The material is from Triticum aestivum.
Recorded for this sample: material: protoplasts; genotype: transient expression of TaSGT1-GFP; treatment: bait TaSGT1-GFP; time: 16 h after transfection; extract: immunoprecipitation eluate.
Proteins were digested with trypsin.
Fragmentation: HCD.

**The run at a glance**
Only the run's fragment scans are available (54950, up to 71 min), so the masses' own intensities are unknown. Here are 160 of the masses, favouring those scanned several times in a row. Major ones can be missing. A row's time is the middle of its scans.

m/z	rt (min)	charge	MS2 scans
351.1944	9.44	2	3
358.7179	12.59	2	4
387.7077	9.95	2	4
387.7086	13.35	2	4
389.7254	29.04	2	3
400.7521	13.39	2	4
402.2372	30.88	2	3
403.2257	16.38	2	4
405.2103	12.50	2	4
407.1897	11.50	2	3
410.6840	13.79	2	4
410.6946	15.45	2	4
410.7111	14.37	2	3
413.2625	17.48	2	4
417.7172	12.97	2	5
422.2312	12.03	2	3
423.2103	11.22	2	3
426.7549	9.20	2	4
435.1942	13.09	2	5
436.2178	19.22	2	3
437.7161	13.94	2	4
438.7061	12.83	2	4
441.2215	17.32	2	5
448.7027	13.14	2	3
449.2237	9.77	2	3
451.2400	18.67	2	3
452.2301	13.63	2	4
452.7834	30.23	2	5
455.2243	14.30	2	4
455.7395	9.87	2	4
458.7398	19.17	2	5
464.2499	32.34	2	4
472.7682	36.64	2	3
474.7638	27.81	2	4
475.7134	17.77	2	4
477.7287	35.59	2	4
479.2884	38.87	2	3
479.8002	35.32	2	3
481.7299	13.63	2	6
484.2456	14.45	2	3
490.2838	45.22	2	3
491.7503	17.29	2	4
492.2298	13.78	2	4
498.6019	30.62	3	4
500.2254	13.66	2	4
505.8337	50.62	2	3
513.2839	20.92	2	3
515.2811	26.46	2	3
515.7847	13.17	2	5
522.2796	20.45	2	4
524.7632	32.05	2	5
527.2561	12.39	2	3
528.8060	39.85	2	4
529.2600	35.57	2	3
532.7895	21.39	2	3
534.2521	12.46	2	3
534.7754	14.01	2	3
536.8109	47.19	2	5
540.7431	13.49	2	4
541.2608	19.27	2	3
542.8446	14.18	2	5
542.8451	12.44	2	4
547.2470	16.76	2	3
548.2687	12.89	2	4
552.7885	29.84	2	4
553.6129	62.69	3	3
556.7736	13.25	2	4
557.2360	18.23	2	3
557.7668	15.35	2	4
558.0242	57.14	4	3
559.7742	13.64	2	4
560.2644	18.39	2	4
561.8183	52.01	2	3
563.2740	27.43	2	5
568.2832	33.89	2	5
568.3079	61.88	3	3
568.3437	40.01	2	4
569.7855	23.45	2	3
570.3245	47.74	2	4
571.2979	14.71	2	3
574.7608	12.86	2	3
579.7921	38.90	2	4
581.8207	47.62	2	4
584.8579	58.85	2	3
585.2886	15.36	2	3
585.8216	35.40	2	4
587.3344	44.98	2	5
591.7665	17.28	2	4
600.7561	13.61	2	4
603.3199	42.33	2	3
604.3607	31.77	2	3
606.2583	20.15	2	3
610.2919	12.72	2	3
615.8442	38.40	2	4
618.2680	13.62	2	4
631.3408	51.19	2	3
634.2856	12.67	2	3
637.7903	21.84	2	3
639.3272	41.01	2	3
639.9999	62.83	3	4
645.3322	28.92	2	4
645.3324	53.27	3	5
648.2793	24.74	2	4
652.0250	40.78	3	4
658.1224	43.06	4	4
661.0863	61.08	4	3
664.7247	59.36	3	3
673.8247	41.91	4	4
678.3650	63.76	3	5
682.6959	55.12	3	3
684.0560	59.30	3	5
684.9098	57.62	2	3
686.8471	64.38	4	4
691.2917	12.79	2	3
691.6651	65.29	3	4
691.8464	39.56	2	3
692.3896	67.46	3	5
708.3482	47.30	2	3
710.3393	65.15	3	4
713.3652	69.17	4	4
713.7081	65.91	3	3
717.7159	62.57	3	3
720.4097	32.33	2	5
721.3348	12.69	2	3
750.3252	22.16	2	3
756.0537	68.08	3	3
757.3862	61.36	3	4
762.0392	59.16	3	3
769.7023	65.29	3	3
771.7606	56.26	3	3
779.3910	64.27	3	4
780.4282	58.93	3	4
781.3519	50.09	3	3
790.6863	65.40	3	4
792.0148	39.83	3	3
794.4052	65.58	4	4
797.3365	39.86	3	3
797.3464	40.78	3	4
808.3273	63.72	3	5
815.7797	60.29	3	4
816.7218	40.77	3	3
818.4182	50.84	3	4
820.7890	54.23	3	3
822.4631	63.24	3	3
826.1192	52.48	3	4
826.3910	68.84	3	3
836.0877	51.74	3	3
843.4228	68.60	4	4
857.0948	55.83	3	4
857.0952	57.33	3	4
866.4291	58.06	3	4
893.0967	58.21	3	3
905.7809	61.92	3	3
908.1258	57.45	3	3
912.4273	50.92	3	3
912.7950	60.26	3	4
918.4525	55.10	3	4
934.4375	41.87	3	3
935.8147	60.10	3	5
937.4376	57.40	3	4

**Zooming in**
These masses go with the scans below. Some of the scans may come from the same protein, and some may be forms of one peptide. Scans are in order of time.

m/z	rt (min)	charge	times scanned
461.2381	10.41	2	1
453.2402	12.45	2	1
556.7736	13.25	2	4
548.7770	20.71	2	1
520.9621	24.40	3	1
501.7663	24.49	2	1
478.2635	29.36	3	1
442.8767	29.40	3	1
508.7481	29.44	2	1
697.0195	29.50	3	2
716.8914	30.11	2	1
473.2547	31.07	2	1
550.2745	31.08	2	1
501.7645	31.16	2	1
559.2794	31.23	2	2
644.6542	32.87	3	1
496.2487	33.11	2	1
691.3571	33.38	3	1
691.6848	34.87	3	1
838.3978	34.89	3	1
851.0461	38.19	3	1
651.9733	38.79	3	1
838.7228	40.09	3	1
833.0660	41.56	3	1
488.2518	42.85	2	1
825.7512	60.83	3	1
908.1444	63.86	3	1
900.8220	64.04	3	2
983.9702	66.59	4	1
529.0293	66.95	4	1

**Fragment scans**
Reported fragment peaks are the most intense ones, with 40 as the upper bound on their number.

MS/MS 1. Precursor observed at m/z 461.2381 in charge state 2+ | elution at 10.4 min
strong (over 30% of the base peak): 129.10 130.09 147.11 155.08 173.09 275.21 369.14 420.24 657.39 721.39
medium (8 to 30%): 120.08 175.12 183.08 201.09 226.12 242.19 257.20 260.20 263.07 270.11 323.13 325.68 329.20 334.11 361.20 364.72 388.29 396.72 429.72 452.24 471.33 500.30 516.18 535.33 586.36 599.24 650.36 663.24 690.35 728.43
Peak identities: 129.10 = y1-H2O | 130.09 = y1-NH3 | 147.11 = y1 | 173.09 = a2 | 183.08 = b2-H2O | 201.09 = b2 | 242.19 = int. IK | 257.20 = y2-H2O | 263.07 = int. DM(+15.99) | 275.21 = y2 | 325.68 = y5²⁺ | 329.20 = y6-CH4SO²⁺ | 334.11 = int. ADM(+15.99) | 361.20 = y6²⁺ | 364.72 = y7-CH4SO²⁺ | 369.14 = b4-H2O | 388.29 = y3 | 396.72 = y7²⁺ | 452.24 = parent-H2O²⁺ | 471.33 = y4-CH4SO | 516.18 = b5-H2O | 535.33 = y4 | 586.36 = y5-CH4SO | 650.36 = y5 | 657.39 = y6-CH4SO | 721.39 = y6 | 728.43 = y7-CH4SO
Plausible peptides: {"EAADM(+15.99)IKK": 0.99}

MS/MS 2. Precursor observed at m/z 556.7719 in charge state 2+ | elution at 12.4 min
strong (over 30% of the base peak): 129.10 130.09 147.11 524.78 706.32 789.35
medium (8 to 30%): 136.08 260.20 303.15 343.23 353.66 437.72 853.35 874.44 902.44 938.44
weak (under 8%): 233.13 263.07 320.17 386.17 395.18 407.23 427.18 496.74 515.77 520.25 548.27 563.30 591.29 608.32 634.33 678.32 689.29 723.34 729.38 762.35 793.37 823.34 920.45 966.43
Peak identities: 129.10 = y1-H2O | 130.09 = y1-NH3 | 136.08 = imm(Y) | 147.11 = y1 | 260.20 = y2 | 263.07 = int. DM(+15.99) | 303.15 = b2-NH3 | 320.17 = b2 | 343.23 = y3-CH4SO | 353.66 = b6²⁺ | 407.23 = y3 | 427.18 = b7²⁺ | 520.25 = b4 | 524.78 = parent-CH4SO²⁺ | 548.27 = parent-NH3²⁺ | 563.30 = a5 | 591.29 = b5 | 678.32 = a6 | 689.29 = b6-NH3 | 706.32 = b6 | 729.38 = y7-CH4SO | 789.35 = b7-CH4SO | 793.37 = y7 | 853.35 = b7 | 902.44 = b8-CH4SO | 938.44 = a8 | 966.43 = b8
Plausible peptides: {"YREAADM(+15.99)IK": 0.99}

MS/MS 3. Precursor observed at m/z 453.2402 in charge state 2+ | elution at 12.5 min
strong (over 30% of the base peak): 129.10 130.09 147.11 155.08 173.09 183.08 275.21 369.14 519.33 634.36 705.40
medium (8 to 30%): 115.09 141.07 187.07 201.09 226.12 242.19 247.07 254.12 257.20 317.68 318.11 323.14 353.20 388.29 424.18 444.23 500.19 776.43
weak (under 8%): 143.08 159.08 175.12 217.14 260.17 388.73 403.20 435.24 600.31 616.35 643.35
Against scan 1, the neutral mass is about 16.00 Da lighter. The peaks in common include scan 1's b2, y1, y2 and y3. Shifted by that mass, divided by the ion's charge: scan 1's y4 to 519.33, y5 to 634.36, y5²⁺ to 317.68, y6 to 705.40, y6²⁺ to 353.20.
Peak identities: 115.09 = int. AA-CO | 129.10 = y1-H2O | 130.09 = y1-NH3 | 143.08 = int. AA | 147.11 = y1 | 159.08 = int. AD-CO | 173.09 = a2 | 183.08 = b2-H2O | 187.07 = int. AD | 201.09 = b2 | 242.19 = int. IK | 247.07 = int. DM | 254.12 = b3-H2O | 257.20 = y2-H2O | 260.17 = y4²⁺ | 275.21 = y2 | 317.68 = y5²⁺ | 318.11 = int. ADM | 353.20 = y6²⁺ | 369.14 = b4-H2O | 388.29 = y3 | 388.73 = y7²⁺ | 444.23 = parent-H2O²⁺ | 500.19 = b5-H2O | 519.33 = y4 | 616.35 = y5-H2O | 634.36 = y5 | 705.40 = y6 | 776.43 = y7
Plausible peptides: {"EAADMIKK": 0.99}

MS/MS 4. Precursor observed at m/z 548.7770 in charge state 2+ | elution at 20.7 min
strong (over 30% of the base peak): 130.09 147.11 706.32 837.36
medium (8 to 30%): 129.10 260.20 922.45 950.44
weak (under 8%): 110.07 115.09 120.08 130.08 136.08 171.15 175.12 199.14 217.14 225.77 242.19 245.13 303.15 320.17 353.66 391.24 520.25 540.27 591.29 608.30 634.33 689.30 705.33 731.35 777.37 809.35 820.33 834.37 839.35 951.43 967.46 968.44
Relative to scan 2, the neutral mass is about 15.99 Da lighter. The peaks in common include that scan's b2, b4, b5, b6, b6²⁺, y1 and y2. Shifted by that mass: scan 2's b7 to 837.36, b8 to 950.44, y3 to 391.24, y7 to 777.37.
Peak identities: 129.10 = y1-H2O | 130.09 = y1-NH3 | 136.08 = imm(Y) | 147.11 = y1 | 217.14 = int. MI-CO | 242.19 = y2-H2O | 245.13 = int. MI | 260.20 = y2 | 303.15 = b2-NH3 | 320.17 = b2 | 353.66 = b6²⁺ | 391.24 = y3 | 520.25 = b4 | 540.27 = parent-NH3²⁺ | 591.29 = b5 | 689.30 = b6-NH3 | 706.32 = b6 | 777.37 = y7 | 820.33 = b7-NH3 | 837.36 = b7 | 922.45 = a8 | 950.44 = b8
Plausible peptides: {"YREAADMIK": 0.98}

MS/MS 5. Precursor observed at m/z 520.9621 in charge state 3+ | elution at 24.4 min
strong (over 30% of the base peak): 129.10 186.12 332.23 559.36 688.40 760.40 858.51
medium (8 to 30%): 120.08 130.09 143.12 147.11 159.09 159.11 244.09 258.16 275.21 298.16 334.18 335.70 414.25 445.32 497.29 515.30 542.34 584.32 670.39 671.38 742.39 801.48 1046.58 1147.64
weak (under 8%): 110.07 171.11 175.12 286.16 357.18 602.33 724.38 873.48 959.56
Peak identities: 129.10 = y1-H2O | 130.09 = y1-NH3 | 143.12 = int. GI-CO | 147.11 = y1 | 159.09 = imm(W) | 171.11 = int. GI | 186.12 = int. GK | 244.09 = int. EN | 258.16 = int. WV-CO | 275.21 = y2 | 286.16 = int. WV | 298.16 = b2-NH3 | 332.23 = y3 | 335.70 = y6-H2O²⁺ | 357.18 = int. IEN | 414.25 = b3 | 445.32 = y4 | 497.29 = b4-H2O | 515.30 = b4 | 542.34 = y5-NH3 | 559.36 = y5 | 584.32 = b5-H2O | 602.33 = b5 | 670.39 = y6-H2O | 671.38 = y6-NH3 | 688.40 = y6 | 742.39 = b7-H2O | 760.40 = b7 | 801.48 = y7 | 858.51 = y8 | 873.48 = b8 | 959.56 = y9 | 1046.58 = y10 | 1147.64 = y11
Plausible peptides: {"KWVTSTGIENIGKK": 0.99}

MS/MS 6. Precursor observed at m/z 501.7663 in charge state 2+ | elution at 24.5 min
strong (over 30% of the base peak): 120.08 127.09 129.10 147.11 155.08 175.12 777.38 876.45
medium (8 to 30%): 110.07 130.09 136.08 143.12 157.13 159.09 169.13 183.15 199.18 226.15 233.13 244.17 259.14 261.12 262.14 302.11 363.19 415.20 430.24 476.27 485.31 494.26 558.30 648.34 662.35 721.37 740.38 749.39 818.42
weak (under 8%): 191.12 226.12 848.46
Peak identities: 120.08 = imm(F) | 127.09 = a2 | 129.10 = y1-H2O | 130.09 = y1-NH3 | 147.11 = y1 | 155.08 = b2 | 226.15 = a3 | 244.17 = y2 | 648.34 = y5 | 749.39 = y6 | 848.46 = y7
Plausible peptides: {"GPVTFEQPK": 0.99}

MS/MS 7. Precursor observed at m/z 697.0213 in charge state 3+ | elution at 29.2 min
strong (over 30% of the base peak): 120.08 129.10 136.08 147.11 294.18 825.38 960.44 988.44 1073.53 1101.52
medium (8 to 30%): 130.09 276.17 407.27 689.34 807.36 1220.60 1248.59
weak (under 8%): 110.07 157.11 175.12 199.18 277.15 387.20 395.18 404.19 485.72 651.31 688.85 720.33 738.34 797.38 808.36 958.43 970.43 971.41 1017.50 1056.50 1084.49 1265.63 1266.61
Peak identities: no ion series assigned
Plausible peptides: unassigned

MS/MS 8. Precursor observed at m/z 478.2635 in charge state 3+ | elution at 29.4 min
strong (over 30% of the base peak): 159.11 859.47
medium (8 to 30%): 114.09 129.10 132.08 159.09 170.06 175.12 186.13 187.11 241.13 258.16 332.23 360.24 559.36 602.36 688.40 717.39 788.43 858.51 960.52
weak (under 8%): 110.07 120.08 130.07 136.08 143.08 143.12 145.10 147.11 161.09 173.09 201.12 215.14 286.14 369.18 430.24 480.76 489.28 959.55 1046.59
Relative to scan 5, the neutral mass is about 128.10 Da lighter. Recurring here: that scan's y1, y3, y5, y6, y8, y9 and y10.
Peak identities: 129.10 = y1-H2O | 147.11 = y1 | 159.09 = imm(W) | 258.16 = a2 | 332.23 = y3 | 559.36 = y5 | 688.40 = y6 | 858.51 = y8 | 959.55 = y9 | 1046.59 = y10
Plausible peptides: {"WVTSTGIENIGKK": 0.99}
Likely co-fragmented peptide: SVGDLTAADLEGKR (3+, m/z 477.92): 175.12 = y1 | 187.11 = b2 | 360.24 = y3 | 489.28 = y4 | 602.36 = y5 | 717.39 = y6 | 788.43 = y7 | 859.47 = y8 | 960.52 = y9

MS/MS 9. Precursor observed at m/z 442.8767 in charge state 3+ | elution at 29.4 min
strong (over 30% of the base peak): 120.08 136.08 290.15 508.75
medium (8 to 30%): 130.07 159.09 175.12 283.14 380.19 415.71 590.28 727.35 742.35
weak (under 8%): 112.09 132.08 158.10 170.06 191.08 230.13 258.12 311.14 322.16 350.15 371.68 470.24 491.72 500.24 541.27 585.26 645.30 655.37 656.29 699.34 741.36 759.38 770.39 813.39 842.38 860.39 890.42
Peak identities: 112.09 = imm(R-NH3) | 120.08 = imm(F) | 136.08 = imm(Y) | 159.09 = imm(W) | 175.12 = y1 | 230.13 = int. WA-CO | 258.12 = int. WA | 283.14 = a2 | 290.15 = y2 | 311.14 = b2 | 371.68 = y6-NH3²⁺ | 380.19 = y6²⁺ | 415.71 = y7²⁺ | 470.24 = int. PTRD | 500.24 = y8-NH3²⁺ | 508.75 = y8²⁺ | 585.26 = int. PTRDD | 590.28 = y9²⁺ | 645.30 = y5-NH3 | 741.36 = y6-H2O | 742.35 = y6-NH3 | 759.38 = y6 | 813.39 = y7-NH3
Plausible peptides: {"FYWAPTRDDR": 0.99}

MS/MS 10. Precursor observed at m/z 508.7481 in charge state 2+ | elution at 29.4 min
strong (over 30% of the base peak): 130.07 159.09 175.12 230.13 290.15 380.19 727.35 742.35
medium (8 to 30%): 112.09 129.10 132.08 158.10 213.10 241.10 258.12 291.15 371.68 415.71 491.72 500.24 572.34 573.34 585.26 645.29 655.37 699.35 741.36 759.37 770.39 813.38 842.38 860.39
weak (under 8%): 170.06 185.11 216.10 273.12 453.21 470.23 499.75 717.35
Compared with scan 9, this peptide measures about 310.13 Da lighter. Recurring here: that scan's y1, y2, y6, y6²⁺ and y7²⁺.
Peak identities: 112.09 = imm(R-NH3) | 159.09 = imm(W) | 175.12 = y1 | 230.13 = a2 | 258.12 = b2 | 273.12 = y2-NH3 | 290.15 = y2 | 371.68 = y6-NH3²⁺ | 380.19 = y6²⁺ | 415.71 = y7²⁺ | 470.23 = int. PTRD | 499.75 = parent-H2O²⁺ | 500.24 = parent-NH3²⁺ | 585.26 = int. PTRDD | 645.29 = y5-NH3 | 727.35 = b6 | 741.36 = y6-H2O | 742.35 = y6-NH3 | 759.37 = y6 | 813.38 = y7-NH3 | 842.38 = b7
Plausible peptides: {"WAPTRDDR": 0.95}

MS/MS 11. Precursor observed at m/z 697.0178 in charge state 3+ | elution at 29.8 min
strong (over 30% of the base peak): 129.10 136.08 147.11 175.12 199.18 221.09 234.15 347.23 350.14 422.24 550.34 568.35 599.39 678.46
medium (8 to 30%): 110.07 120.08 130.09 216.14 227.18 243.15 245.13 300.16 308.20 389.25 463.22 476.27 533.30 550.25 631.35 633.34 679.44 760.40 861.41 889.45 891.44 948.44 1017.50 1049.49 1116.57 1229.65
Peak identities: 110.07 = imm(H) | 136.08 = imm(Y) | 175.12 = y1 | 199.18 = a2 | 227.18 = b2 | 350.14 = int. EYG | 631.35 = y5 | 760.40 = y6 | 889.45 = y7 | 1017.50 = y8 | 1116.57 = y9 | 1229.65 = y10
Plausible peptides: {"LLEYGHM(+15.99)LVQEQ(+0.98)DNVKR": 0.85, "LLEYGHM(+15.99)LVQEQDN(+0.98)VKR": 0.10}
The fragments leave the site open.

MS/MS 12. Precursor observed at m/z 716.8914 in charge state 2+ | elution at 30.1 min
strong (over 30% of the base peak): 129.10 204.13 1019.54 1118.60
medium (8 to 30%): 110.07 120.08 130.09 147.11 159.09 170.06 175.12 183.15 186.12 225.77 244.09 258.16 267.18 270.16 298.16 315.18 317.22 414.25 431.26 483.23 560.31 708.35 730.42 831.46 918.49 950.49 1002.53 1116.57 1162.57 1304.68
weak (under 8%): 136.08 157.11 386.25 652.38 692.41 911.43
Relative to scan 5, this peptide measures about 128.10 Da lighter. Shared peaks include that scan's b3 and y1. Moved by the same mass: that scan's y3 to 204.13 (y2 here), y4 to 317.22 (y3 here), y5 to 431.26 (y4 here), y6 to 560.31 (y5 here), y8 to 730.42 (y7 here).
Peak identities: 129.10 = y1-H2O | 130.09 = y1-NH3 | 147.11 = y1 | 159.09 = imm(W) | 186.12 = y2-H2O | 204.13 = y2 | 244.09 = int. EN | 298.16 = b2-NH3 | 315.18 = b2 | 317.22 = y3 | 386.25 = a3 | 414.25 = b3 | 431.26 = y4 | 560.31 = y5 | 730.42 = y7 | 831.46 = y8 | 918.49 = y9 | 1002.53 = b9 | 1019.54 = y10 | 1116.57 = b10 | 1118.60 = y11 | 1304.68 = y12
Plausible peptides: {"KWVTSTGIENIGK": 0.99}

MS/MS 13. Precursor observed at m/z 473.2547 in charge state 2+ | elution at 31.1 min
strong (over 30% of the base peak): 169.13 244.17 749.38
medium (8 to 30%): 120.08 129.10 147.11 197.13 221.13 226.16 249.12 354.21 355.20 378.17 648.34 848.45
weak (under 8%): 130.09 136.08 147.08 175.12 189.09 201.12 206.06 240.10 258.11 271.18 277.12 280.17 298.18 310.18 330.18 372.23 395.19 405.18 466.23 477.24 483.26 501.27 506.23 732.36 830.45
Against scan 6, this peptide measures about 57.02 Da lighter. The peaks in common include scan 6's y1, y2, y5, y6 and y7.
Peak identities: 120.08 = imm(F) | 129.10 = y1-H2O | 130.09 = y1-NH3 | 147.11 = y1 | 169.13 = a2 | 197.13 = b2 | 201.12 = int. VT | 221.13 = int. TF-CO | 226.16 = y2-H2O | 240.10 = int. EQ-H2O | 244.17 = y2 | 249.12 = int. TF | 258.11 = int. EQ | 277.12 = int. FE | 280.17 = b3-H2O | 298.18 = b3 | 354.21 = y3-H2O | 355.20 = y3-NH3 | 372.23 = y3 | 378.17 = int. TFE | 405.18 = int. FEQ | 477.24 = int. VTFE | 483.26 = y4-H2O | 501.27 = y4 | 506.23 = int. TFEQ | 648.34 = y5 | 732.36 = y6-NH3 | 749.38 = y6 | 830.45 = y7-H2O | 848.45 = y7
Plausible peptides: {"PVTFEQPK": 0.99}

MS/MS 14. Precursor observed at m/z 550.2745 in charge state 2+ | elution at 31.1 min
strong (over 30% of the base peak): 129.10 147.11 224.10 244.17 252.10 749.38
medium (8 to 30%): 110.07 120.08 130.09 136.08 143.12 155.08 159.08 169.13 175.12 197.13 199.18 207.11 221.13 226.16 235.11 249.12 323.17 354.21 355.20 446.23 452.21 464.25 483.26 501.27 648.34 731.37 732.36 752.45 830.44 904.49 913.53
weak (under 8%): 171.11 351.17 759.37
Peak identities: 120.08 = imm(F) | 129.10 = y1-H2O | 130.09 = y1-NH3 | 147.11 = y1 | 155.08 = int. GP | 169.13 = int. PV-CO | 197.13 = int. PV | 221.13 = int. TF-CO | 224.10 = a3 | 226.16 = y2-H2O | 244.17 = y2 | 249.12 = int. TF | 252.10 = b3 | 323.17 = a4 | 351.17 = b4 | 354.21 = y3-H2O | 355.20 = y3-NH3 | 452.21 = b5 | 464.25 = y8-H2O²⁺ | 483.26 = y4-H2O | 501.27 = y4 | 648.34 = y5 | 731.37 = y6-H2O | 732.36 = y6-NH3 | 749.38 = y6 | 830.44 = y7-H2O
Plausible peptides: {"D(-18.01)GPVTFEQPK": 0.40, "DGPVT(-18.01)FEQPK": 0.05}
The fragments leave the site open.

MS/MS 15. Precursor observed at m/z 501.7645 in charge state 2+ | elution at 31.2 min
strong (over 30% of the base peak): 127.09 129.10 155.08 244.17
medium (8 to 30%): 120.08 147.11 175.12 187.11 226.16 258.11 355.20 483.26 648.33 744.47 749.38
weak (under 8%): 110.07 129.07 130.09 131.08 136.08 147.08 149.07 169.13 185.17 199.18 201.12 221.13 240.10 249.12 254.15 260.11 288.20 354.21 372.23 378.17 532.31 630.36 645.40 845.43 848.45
The same precursor as scan 6, but 7 min later. The peaks in common include scan 6's b2, y1, y2, y5, y6 and y7.
Peak identities: 120.08 = imm(F) | 127.09 = a2 | 129.10 = y1-H2O | 130.09 = y1-NH3 | 147.11 = y1 | 155.08 = b2 | 201.12 = int. VT | 221.13 = int. TF-CO | 226.16 = a3 | 240.10 = int. EQ-H2O | 244.17 = y2 | 249.12 = int. TF | 254.15 = b3 | 258.11 = int. EQ | 354.21 = y3-H2O | 355.20 = b4 | 372.23 = y3 | 378.17 = int. TFE | 483.26 = y4-H2O | 648.33 = y5 | 749.38 = y6 | 848.45 = y7
Plausible peptides: {"GPVTFEQPK": 0.99}

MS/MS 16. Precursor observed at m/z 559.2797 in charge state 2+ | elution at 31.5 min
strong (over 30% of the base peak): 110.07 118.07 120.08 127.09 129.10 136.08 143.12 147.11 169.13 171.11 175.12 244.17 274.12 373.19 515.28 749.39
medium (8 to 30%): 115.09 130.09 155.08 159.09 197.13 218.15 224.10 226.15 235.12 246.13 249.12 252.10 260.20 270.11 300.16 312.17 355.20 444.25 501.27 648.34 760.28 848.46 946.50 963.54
Compared with scan 6, the neutral mass is about 115.03 Da heavier. The peaks in common include that scan's y1, y2, y5, y6 and y7. Shifted by that mass: scan 6's b2 to 270.11 (b3 here).
Peak identities: 120.08 = imm(F) | 129.10 = y1-H2O | 130.09 = y1-NH3 | 147.11 = y1 | 226.15 = y2-H2O | 244.17 = y2 | 252.10 = b3-H2O | 270.11 = b3 | 355.20 = y3-NH3 | 501.27 = y4 | 648.34 = y5 | 749.39 = y6 | 848.46 = y7
Plausible peptides: {"DGPVTFEQPK": 0.99}

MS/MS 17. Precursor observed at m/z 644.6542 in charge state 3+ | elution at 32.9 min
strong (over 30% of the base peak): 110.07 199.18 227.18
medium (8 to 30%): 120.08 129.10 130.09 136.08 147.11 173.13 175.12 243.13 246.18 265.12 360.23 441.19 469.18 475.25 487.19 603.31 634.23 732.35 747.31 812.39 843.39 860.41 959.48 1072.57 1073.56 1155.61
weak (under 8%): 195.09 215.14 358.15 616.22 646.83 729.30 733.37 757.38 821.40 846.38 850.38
Compared with scan 11, the neutral mass is about 157.09 Da lighter. Shared peaks include that scan's b2. Shifted by that mass: scan 11's y6 to 603.31 (y5 here), y7 to 732.35 (y6 here), y9 to 959.48 (y8 here).
Peak identities: 110.07 = imm(H) | 129.10 = y1-H2O | 130.09 = y1-NH3 | 136.08 = imm(Y) | 147.11 = y1 | 195.09 = int. GH | 199.18 = a2 | 215.14 = int. LE-CO | 227.18 = b2 | 243.13 = int. LE | 246.18 = y2 | 360.23 = y3 | 475.25 = y4 | 487.19 = int. EYGH | 603.31 = y5 | 732.35 = y6 | 843.39 = y7-NH3 | 959.48 = y8 | 1155.61 = y10-CH4SO
Plausible peptides: {"LLEYGHM(+15.99)LVQEQDNVK": 0.99}

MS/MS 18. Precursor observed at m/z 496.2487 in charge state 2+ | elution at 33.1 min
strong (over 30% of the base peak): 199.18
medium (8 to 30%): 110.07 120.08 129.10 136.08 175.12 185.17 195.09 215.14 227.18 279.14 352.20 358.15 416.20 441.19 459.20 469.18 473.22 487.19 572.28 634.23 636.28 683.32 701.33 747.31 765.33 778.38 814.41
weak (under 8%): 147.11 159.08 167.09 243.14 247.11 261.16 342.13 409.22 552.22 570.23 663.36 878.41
Peak identities: 110.07 = imm(H) | 136.08 = imm(Y) | 167.09 = int. GH-CO | 195.09 = int. GH | 199.18 = a2 | 215.14 = y2-CH4SO | 227.18 = b2 | 243.14 = int. LE | 279.14 = y2 | 342.13 = int. GHM(+15.99) | 352.20 = y3-CH4SO | 358.15 = int. YGH | 409.22 = y4-CH4SO | 416.20 = y3 | 473.22 = y4 | 487.19 = int. EYGH | 572.28 = y5-CH4SO | 636.28 = y5 | 701.33 = y6-CH4SO | 747.31 = y6-H2O | 765.33 = y6 | 814.41 = y7-CH4SO | 878.41 = y7
Plausible peptides: {"LLEYGHM(+15.99)L": 0.99}

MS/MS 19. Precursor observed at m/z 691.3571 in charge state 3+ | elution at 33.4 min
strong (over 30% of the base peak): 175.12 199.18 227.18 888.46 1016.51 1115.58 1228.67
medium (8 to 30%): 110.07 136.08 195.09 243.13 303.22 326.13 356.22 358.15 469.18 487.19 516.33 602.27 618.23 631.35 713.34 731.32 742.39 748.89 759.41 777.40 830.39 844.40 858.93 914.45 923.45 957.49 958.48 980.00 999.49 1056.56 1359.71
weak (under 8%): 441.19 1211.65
Compared with scan 11, this peptide measures about 16.98 Da lighter. The peaks in common include scan 11's b2, y1 and y5.
Peak identities: 110.07 = imm(H) | 136.08 = imm(Y) | 175.12 = y1 | 195.09 = int. GH | 199.18 = a2 | 227.18 = b2 | 243.13 = int. LE | 303.22 = y2 | 326.13 = int. GHM | 356.22 = b3 | 358.15 = int. YGH | 487.19 = int. EYGH | 516.33 = y4 | 631.35 = y5 | 742.39 = y6-NH3 | 748.89 = y12²⁺ | 759.41 = y6 | 777.40 = y13²⁺ | 844.40 = b7 | 858.93 = y14²⁺ | 888.46 = y7 | 914.45 = y15-H2O²⁺ | 923.45 = y15²⁺ | 957.49 = b8 | 980.00 = y16²⁺ | 999.49 = y8-NH3 | 1016.51 = y8 | 1056.56 = b9 | 1115.58 = y9 | 1211.65 = y10-NH3 | 1228.67 = y10 | 1359.71 = y11
Plausible peptides: {"LLEYGHMLVQEQDNVKR": 0.99}

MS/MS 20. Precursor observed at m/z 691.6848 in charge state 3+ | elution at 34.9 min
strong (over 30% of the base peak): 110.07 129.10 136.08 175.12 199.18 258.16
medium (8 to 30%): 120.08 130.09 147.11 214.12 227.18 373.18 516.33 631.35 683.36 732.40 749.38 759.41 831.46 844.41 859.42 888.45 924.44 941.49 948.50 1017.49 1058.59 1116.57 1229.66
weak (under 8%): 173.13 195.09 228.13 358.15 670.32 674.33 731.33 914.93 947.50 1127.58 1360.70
Compared with scan 19, this peptide measures about 0.98 Da heavier. Recurring here: that scan's b2, b7, y1, y4, y5, y6 and y7. Shifted by that mass, divided by the ion's charge: scan 19's y8 to 1017.49, y9 to 1116.57, y10 to 1229.66, y11 to 1360.70, y12²⁺ to 749.38.
Peak identities: 110.07 = imm(H) | 136.08 = imm(Y) | 175.12 = y1 | 195.09 = int. GH | 199.18 = a2 | 214.12 = int. NV | 227.18 = b2 | 358.15 = int. YGH | 516.33 = y4 | 631.35 = y5 | 749.38 = y12²⁺ | 759.41 = y6 | 844.41 = b7 | 859.42 = y14²⁺ | 888.45 = y7 | 914.93 = y15-H2O²⁺ | 1017.49 = y8 | 1116.57 = y9 | 1229.66 = y10 | 1360.70 = y11
Plausible peptides: {"LLEYGHMLVQ(+0.98)EQDNVKR": 0.99}

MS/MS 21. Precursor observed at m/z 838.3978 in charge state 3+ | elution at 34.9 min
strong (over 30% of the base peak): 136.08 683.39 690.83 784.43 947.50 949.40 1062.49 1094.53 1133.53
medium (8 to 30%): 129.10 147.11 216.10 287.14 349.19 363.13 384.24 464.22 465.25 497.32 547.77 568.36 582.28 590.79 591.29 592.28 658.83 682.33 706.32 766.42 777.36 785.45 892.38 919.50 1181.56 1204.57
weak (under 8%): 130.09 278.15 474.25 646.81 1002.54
Peak identities: 129.10 = y1-H2O | 130.09 = y1-NH3 | 136.08 = imm(Y) | 147.11 = y1 | 216.10 = int. SQ | 278.15 = y2 | 287.14 = int. SQA | 349.19 = y3 | 363.13 = int. M(+15.99)SQ | 384.24 = b3 | 464.22 = y4 | 465.25 = b8-H2O²⁺ | 474.25 = b8²⁺ | 497.32 = b4 | 547.77 = b9²⁺ | 568.36 = b5 | 582.28 = b10-H2O²⁺ | 591.29 = b10²⁺ | 592.28 = y5 | 646.81 = b11-NH3²⁺ | 683.39 = b6 | 690.83 = b12²⁺ | 706.32 = y6 | 766.42 = b7-H2O | 777.36 = y7 | 784.43 = b7 | 892.38 = y8 | 919.50 = a8 | 947.50 = b8 | 949.40 = y9 | 1062.49 = y10 | 1094.53 = b9 | 1133.53 = y11 | 1181.56 = b10 | 1204.57 = y12
Plausible peptides: {"RVQLADTYM(+15.99)SQAALGDANQDAMK": 0.99}

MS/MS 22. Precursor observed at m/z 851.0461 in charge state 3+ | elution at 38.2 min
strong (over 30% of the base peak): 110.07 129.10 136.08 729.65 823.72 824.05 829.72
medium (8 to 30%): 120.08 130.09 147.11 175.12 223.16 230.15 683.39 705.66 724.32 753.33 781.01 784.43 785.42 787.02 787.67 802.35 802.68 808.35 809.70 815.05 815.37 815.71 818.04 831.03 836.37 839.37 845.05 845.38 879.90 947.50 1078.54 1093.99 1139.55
Peak identities: 120.08 = b2-NH3²⁺ | 129.10 = y1-H2O | 130.09 = y1-NH3 | 136.08 = imm(Y) | 147.11 = y1 | 230.15 = y2-CH4SO | 683.39 = b6 | 784.43 = b7 | 829.72 = parent-CH4SO³⁺ | 845.05 = parent-H2O³⁺ | 845.38 = parent-NH3³⁺ | 879.90 = b16²⁺ | 947.50 = b8 | 1078.54 = b9 | 1093.99 = b20²⁺
Plausible peptides: {"RVQLADTYMSQAALGDANQDAM(+15.99)K and a potassium ion in place of a proton (+37.956 Da), position not fixed by the fragments": 0.40}

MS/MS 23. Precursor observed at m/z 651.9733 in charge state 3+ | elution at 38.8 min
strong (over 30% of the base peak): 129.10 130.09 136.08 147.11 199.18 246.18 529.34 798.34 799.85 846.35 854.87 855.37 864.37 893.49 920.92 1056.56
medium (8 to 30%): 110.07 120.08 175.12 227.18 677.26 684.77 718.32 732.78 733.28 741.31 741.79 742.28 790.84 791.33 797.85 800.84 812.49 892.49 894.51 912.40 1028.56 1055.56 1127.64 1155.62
Relative to scan 17, this peptide measures about 21.96 Da heavier. Shared peaks include that scan's b2, y1 and y2.
Peak identities: 110.07 = imm(H) | 129.10 = y1-H2O | 130.09 = y1-NH3 | 136.08 = imm(Y) | 147.11 = y1 | 199.18 = a2 | 227.18 = b2 | 246.18 = y2 | 718.32 = y12²⁺ | 790.84 = y13-H2O²⁺ | 791.33 = y13-NH3²⁺ | 797.85 = b13²⁺ | 799.85 = y13²⁺ | 846.35 = b14-NH3²⁺ | 854.87 = b14²⁺ | 855.37 = y14-H2O²⁺ | 864.37 = y14²⁺ | 912.40 = y15-NH3²⁺ | 920.92 = y15²⁺ | 1028.56 = a9 | 1056.56 = b9
Plausible peptides: {"LLEYGHMLVQEQDNVK with a calcium ion in place of two protons (+37.947 Da) (unlocalised)": 0.90}

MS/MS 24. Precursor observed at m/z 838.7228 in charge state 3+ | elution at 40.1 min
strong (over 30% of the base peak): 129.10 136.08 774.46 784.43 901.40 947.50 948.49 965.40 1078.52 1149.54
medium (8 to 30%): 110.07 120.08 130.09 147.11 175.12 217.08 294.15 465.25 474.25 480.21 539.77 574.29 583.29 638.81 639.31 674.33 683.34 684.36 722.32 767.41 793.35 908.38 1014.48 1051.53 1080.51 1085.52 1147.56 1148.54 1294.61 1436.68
Against scan 21, this peptide measures about 0.97 Da heavier. The peaks in common include that scan's b7, b8, b8²⁺ and y1.
Peak identities: 129.10 = y1-H2O | 130.09 = y1-NH3 | 136.08 = imm(Y) | 147.11 = y1 | 217.08 = int. DT | 294.15 = y2 | 465.25 = b8-H2O²⁺ | 474.25 = b8²⁺ | 480.21 = y4 | 539.77 = b9²⁺ | 574.29 = b10-H2O²⁺ | 583.29 = b10²⁺ | 638.81 = b11-H2O²⁺ | 639.31 = b11-H2O²⁺ isotope | 674.33 = b12-H2O²⁺ | 722.32 = y6 | 767.41 = b7-NH3 | 784.43 = b7 | 793.35 = y7 | 901.40 = y9-CH4SO | 908.38 = y8 | 947.50 = b8 | 965.40 = y9 | 1014.48 = y10-CH4SO | 1085.52 = y11-CH4SO | 1147.56 = b10-H2O | 1148.54 = b10-NH3 | 1294.61 = b11 | 1436.68 = b13
Plausible peptides: {"RVQLADTYMSQ(+0.98)AALGDANQDAM(+15.99)K": 0.98}

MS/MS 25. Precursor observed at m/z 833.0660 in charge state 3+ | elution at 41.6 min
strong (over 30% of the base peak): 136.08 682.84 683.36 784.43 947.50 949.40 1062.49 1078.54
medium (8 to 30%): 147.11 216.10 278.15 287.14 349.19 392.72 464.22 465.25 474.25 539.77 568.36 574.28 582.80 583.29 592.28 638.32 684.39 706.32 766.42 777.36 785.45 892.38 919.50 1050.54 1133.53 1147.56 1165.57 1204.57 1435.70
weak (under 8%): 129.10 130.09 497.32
Relative to scan 21, the neutral mass is about 16.00 Da lighter. Shared peaks include that scan's y5, y6, y7, y8, y9, y10, y11 and y12. Moved by the same mass, divided by the ion's charge: scan 21's b9 to 1078.54, b9²⁺ to 539.77, b10 to 1165.57, b10²⁺ to 583.29, b12²⁺ to 682.84.
Peak identities: 129.10 = y1-H2O | 130.09 = y1-NH3 | 136.08 = imm(Y) | 147.11 = y1 | 216.10 = int. SQ | 278.15 = y2 | 287.14 = int. SQA | 349.19 = y3 | 392.72 = b7²⁺ | 464.22 = y4 | 465.25 = b8-H2O²⁺ | 474.25 = b8²⁺ | 497.32 = b4 | 539.77 = b9²⁺ | 568.36 = b5 | 574.28 = b10-H2O²⁺ | 583.29 = b10²⁺ | 592.28 = y5 | 638.32 = b11-H2O²⁺ | 682.84 = b12²⁺ | 706.32 = y6 | 766.42 = b7-H2O | 777.36 = y7 | 784.43 = b7 | 892.38 = y8 | 919.50 = a8 | 947.50 = b8 | 949.40 = y9 | 1050.54 = a9 | 1062.49 = y10 | 1078.54 = b9 | 1133.53 = y11 | 1147.56 = b10-H2O | 1165.57 = b10 | 1204.57 = y12 | 1435.70 = b13
Plausible peptides: {"RVQLADTYMSQAALGDANQDAMK": 0.99}

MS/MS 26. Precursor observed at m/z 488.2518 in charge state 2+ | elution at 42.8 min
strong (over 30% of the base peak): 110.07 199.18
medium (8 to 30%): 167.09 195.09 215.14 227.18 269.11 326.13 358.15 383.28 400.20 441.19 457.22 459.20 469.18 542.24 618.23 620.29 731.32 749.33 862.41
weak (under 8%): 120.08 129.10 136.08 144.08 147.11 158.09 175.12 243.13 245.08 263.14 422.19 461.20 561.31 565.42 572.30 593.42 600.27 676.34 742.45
Against scan 18, this peptide measures about 15.99 Da lighter. Shared peaks include scan 18's b2. Moved by the same mass: that scan's y2 to 263.14, y3 to 400.20, y4 to 457.22, y5 to 620.29, y6 to 749.33.
Peak identities: 110.07 = imm(H) | 136.08 = imm(Y) | 167.09 = int. GH-CO | 195.09 = int. GH | 199.18 = a2 | 215.14 = int. LE-CO | 227.18 = b2 | 243.13 = int. LE | 263.14 = y2 | 269.11 = int. HM | 326.13 = int. GHM | 358.15 = int. YGH | 400.20 = y3 | 457.22 = y4 | 620.29 = y5 | 731.32 = y6-H2O | 749.33 = y6 | 862.41 = y7
Plausible peptides: {"LLEYGHML": 0.99}

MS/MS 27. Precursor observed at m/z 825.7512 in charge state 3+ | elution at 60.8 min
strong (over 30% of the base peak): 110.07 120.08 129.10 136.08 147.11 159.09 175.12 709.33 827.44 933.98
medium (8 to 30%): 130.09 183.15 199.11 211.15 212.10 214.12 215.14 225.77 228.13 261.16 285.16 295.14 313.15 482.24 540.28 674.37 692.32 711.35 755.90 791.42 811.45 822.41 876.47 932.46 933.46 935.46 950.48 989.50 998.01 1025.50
Peak identities: 129.10 = y1-H2O | 130.09 = y1-NH3 | 136.08 = imm(Y) | 147.11 = y1 | 214.12 = b2 | 261.16 = y2 | 285.16 = b3 | 295.14 = int. PTN-H2O | 313.15 = int. PTN | 540.28 = int. PTNVQ | 709.33 = y6 | 822.41 = y7 | 933.46 = y8-NH3 | 950.48 = y8 | 1025.50 = b10-H2O
Plausible peptides: {"VNATLMNIADAPTNVQLPGMYNK": 0.90}

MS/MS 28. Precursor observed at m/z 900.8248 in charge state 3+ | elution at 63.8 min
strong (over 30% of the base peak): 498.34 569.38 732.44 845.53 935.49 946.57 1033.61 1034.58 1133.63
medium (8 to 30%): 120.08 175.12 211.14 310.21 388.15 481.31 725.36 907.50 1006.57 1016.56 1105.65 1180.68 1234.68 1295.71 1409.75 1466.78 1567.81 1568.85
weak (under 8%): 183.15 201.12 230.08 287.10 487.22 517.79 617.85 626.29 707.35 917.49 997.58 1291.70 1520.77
Peak identities: 120.08 = imm(F) | 175.12 = y1 | 183.15 = int. PI-CO | 201.12 = int. VT | 211.14 = int. PI | 230.08 = int. ND | 287.10 = int. GND | 310.21 = int. VPI | 388.15 = int. TGND | 481.31 = y4-NH3 | 498.34 = y4 | 517.79 = b9²⁺ | 569.38 = y5 | 617.85 = b11²⁺ | 626.29 = b5 | 707.35 = b6-H2O | 725.36 = b6 | 732.44 = y6 | 845.53 = y7 | 907.50 = a8 | 917.49 = b8-H2O | 935.49 = b8 | 946.57 = y8 | 1016.56 = b9-H2O | 1033.61 = y9 | 1105.65 = a10 | 1133.63 = b10 | 1180.68 = y10 | 1234.68 = b11 | 1291.70 = b12 | 1295.71 = y11 | 1409.75 = y12 | 1466.78 = y13 | 1520.77 = b14 | 1567.81 = y14
Plausible peptides: {"EENPRVPIVVTGNDFSTLYAPLIR": 0.90}

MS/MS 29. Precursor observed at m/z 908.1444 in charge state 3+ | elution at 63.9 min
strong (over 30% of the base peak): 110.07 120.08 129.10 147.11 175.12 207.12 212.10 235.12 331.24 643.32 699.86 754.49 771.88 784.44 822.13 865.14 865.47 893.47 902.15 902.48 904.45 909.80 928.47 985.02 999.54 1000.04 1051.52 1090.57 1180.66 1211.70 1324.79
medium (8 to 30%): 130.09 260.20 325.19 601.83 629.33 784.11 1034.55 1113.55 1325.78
Peak identities: 120.08 = imm(F) | 175.12 = y1 | 771.88 = b14²⁺ | 784.11 = y21³⁺ | 784.44 = y21³⁺ isotope | 902.15 = parent-H2O³⁺ | 902.48 = parent-NH3³⁺ | 999.54 = y18²⁺ | 1000.04 = y18²⁺ isotope | 1180.66 = y10
Plausible peptides: {"EENPRVPIVVTGNDFSTLYAPLIR plus a sodium ion in place of a proton (+21.982 Da), site not determined": 0.40}

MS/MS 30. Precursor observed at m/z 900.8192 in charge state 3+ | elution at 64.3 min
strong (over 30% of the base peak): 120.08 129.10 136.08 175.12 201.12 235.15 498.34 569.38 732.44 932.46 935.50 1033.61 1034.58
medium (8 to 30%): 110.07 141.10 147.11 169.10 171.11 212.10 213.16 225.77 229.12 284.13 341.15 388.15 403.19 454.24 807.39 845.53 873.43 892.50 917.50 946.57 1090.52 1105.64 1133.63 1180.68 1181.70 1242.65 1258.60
The same precursor as scan 28. Recurring here: scan 28's y1, y4, y5, y6, y7, y8, y9 and y10.
Peak identities: 120.08 = imm(F) | 136.08 = imm(Y) | 141.10 = int. AP-CO | 169.10 = int. AP | 175.12 = y1 | 201.12 = int. VT | 212.10 = int. NP | 213.16 = int. IV | 341.15 = int. ENP | 388.15 = int. TGND | 498.34 = y4 | 569.38 = y5 | 732.44 = y6 | 845.53 = y7 | 917.50 = b8-H2O | 935.50 = b8 | 946.57 = y8 | 1033.61 = y9 | 1034.58 = b9 | 1105.64 = a10 | 1133.63 = b10 | 1180.68 = y10
Plausible peptides: {"EENPRVPIVVTGNDFSTLYAPLIR": 0.90}

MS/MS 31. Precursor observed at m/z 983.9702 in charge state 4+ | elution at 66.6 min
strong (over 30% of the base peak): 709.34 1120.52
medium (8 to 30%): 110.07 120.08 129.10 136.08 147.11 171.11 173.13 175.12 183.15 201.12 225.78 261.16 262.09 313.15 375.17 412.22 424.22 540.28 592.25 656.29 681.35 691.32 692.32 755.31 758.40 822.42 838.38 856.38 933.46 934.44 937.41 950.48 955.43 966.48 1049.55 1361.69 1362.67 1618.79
Peak identities: 129.10 = y1-H2O | 136.08 = imm(Y) | 147.11 = y1 | 173.13 = int. TV-CO | 201.12 = int. TV | 261.16 = y2 | 262.09 = b3 | 313.15 = int. PTN | 375.17 = int. LM(+15.99)N | 412.22 = int. PTNV | 424.22 = y3 | 540.28 = int. PTNVQ | 592.25 = b6 | 681.35 = y12²⁺ | 692.32 = y6-NH3 | 709.34 = y6 | 755.31 = b7 | 822.42 = y7 | 933.46 = y8-NH3 | 937.41 = b9-H2O | 950.48 = y8 | 955.43 = b9 | 1049.55 = y9 | 1361.69 = y12 | 1618.79 = y15
Plausible peptides: {"M(+15.99)GGTTQYTVNNQMVNATLM(+15.99)NIADAPTNVQLPGMYNK": 0.50, "M(+15.99)GGTTQYTVNNQM(+15.99)VNATLMNIADAPTNVQLPGMYNK": 0.40}
The fragments leave the site open.

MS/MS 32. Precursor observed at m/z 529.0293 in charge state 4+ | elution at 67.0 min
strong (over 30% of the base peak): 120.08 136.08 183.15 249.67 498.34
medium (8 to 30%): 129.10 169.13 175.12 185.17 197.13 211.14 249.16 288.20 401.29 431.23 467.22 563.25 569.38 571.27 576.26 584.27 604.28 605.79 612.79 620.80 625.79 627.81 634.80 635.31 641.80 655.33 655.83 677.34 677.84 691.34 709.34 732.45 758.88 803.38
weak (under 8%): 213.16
Peak identities: 120.08 = imm(F) | 136.08 = imm(Y) | 169.13 = a2 | 175.12 = y1 | 183.15 = int. PI-CO | 185.17 = int. IV-CO | 197.13 = b2 | 211.14 = int. PI | 213.16 = int. IV | 249.67 = y4²⁺ | 288.20 = y2 | 401.29 = y3 | 498.34 = y4 | 569.38 = y5 | 732.45 = y6 | 803.38 = y14²⁺
Plausible peptides: {"VPIVVTGNDFSTLYAPLIR, carrying a calcium ion in place of two protons (+37.947 Da) at an undetermined site": 0.40}

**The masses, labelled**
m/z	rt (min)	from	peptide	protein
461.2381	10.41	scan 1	EAADM(+15.99)IKK	Ribulose bisphosphate carboxylase/oxygenase activase, chloroplastic (A0A9R1G912)
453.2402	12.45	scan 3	EAADMIKK	Ribulose bisphosphate carboxylase/oxygenase activase, chloroplastic (A0A9R1G912)
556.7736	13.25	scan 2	YREAADM(+15.99)IK	Ribulose bisphosphate carboxylase/oxygenase activase, chloroplastic (A0A9R1G912)
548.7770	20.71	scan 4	YREAADMIK	Ribulose bisphosphate carboxylase/oxygenase activase, chloroplastic (A0A9R1G912)
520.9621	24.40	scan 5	KWVTSTGIENIGKK	Ribulose bisphosphate carboxylase/oxygenase activase, chloroplastic (A0A9R1G912)
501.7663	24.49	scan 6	GPVTFEQPK	Ribulose bisphosphate carboxylase/oxygenase activase, chloroplastic (A0A9R1G912)
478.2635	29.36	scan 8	WVTSTGIENIGKK	Ribulose bisphosphate carboxylase/oxygenase activase, chloroplastic (A0A9R1G912)
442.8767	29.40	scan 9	FYWAPTRDDR	Ribulose bisphosphate carboxylase/oxygenase activase, chloroplastic (A0A9R1G912)
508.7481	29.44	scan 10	WAPTRDDR	Ribulose bisphosphate carboxylase/oxygenase activase, chloroplastic (A0A9R1G912)
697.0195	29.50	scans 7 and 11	LLEYGHM(+15.99)LVQEQ(+0.98)DNVKR (site uncertain)	Ribulose bisphosphate carboxylase/oxygenase activase, chloroplastic (A0A9R1G912)
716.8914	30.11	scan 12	KWVTSTGIENIGK	Ribulose bisphosphate carboxylase/oxygenase activase, chloroplastic (A0A9R1G912)
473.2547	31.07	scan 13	PVTFEQPK	Ribulose bisphosphate carboxylase/oxygenase activase, chloroplastic (A0A9R1G912)
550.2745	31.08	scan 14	D(-18.01)GPVTFEQPK (only a guess)	Ribulose bisphosphate carboxylase/oxygenase activase, chloroplastic (A0A9R1G912), if the peptide is right
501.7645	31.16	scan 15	GPVTFEQPK	Ribulose bisphosphate carboxylase/oxygenase activase, chloroplastic (A0A9R1G912)
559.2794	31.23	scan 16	DGPVTFEQPK	Ribulose bisphosphate carboxylase/oxygenase activase, chloroplastic (A0A9R1G912)
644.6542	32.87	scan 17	LLEYGHM(+15.99)LVQEQDNVK	Ribulose bisphosphate carboxylase/oxygenase activase, chloroplastic (A0A9R1G912)
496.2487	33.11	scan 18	LLEYGHM(+15.99)L	Ribulose bisphosphate carboxylase/oxygenase activase, chloroplastic (A0A9R1G912)
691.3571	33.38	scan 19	LLEYGHMLVQEQDNVKR	Ribulose bisphosphate carboxylase/oxygenase activase, chloroplastic (A0A9R1G912)
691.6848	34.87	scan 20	LLEYGHMLVQ(+0.98)EQDNVKR	Ribulose bisphosphate carboxylase/oxygenase activase, chloroplastic (A0A9R1G912)
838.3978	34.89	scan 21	RVQLADTYM(+15.99)SQAALGDANQDAMK	Ribulose bisphosphate carboxylase/oxygenase activase, chloroplastic (A0A9R1G912)
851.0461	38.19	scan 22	RVQLADTYMSQAALGDANQDAM(+15.99)K plus a potassium ion in place of a proton (+37.956 Da), site not determined (only a guess)	Ribulose bisphosphate carboxylase/oxygenase activase, chloroplastic (A0A9R1G912), if the peptide is right
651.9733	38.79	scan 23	LLEYGHMLVQEQDNVK, carrying a calcium ion in place of two protons (+37.947 Da) at an undetermined site	Ribulose bisphosphate carboxylase/oxygenase activase, chloroplastic (A0A9R1G912)
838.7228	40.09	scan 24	RVQLADTYMSQ(+0.98)AALGDANQDAM(+15.99)K	Ribulose bisphosphate carboxylase/oxygenase activase, chloroplastic (A0A9R1G912)
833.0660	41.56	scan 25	RVQLADTYMSQAALGDANQDAMK	Ribulose bisphosphate carboxylase/oxygenase activase, chloroplastic (A0A9R1G912)
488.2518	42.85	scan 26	LLEYGHML	Ribulose bisphosphate carboxylase/oxygenase activase, chloroplastic (A0A9R1G912)
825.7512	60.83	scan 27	VNATLMNIADAPTNVQLPGMYNK	Ribulose bisphosphate carboxylase/oxygenase activase, chloroplastic (A0A9R1G912)
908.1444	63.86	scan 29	EENPRVPIVVTGNDFSTLYAPLIR with a sodium ion in place of a proton (+21.982 Da); the site is not settled (only a guess)	Ribulose bisphosphate carboxylase/oxygenase activase, chloroplastic (A0A9R1G912), if the peptide is right
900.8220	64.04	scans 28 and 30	EENPRVPIVVTGNDFSTLYAPLIR	Ribulose bisphosphate carboxylase/oxygenase activase, chloroplastic (A0A9R1G912)
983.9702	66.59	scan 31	M(+15.99)GGTTQYTVNNQMVNATLM(+15.99)NIADAPTNVQLPGMYNK (site uncertain)	Ribulose bisphosphate carboxylase/oxygenase activase, chloroplastic (A0A9R1G912)
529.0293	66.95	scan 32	VPIVVTGNDFSTLYAPLIR with a calcium ion in place of two protons (+37.947 Da) (unlocalised) (only a guess)	Ribulose bisphosphate carboxylase/oxygenase activase, chloroplastic (A0A9R1G912), if the peptide is right

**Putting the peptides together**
- Scans 1, 2, 3, 4, 5, 6, 8, 9, 10, 11, 12, 13, 15, 16, 17, 18, 19, 20, 21, 23, 24, 25, 26, 27, 28, 30 and 31: 17 peptides of Ribulose bisphosphate carboxylase/oxygenase activase, chloroplastic (CFC21_052578, A0A9R1G912). These scans cover residues 200-209, 227-286, 293-302, 349-362, 368-377 and 383-421 of its 464 residues. Scans 14, 22, 29 and 32 may belong here too.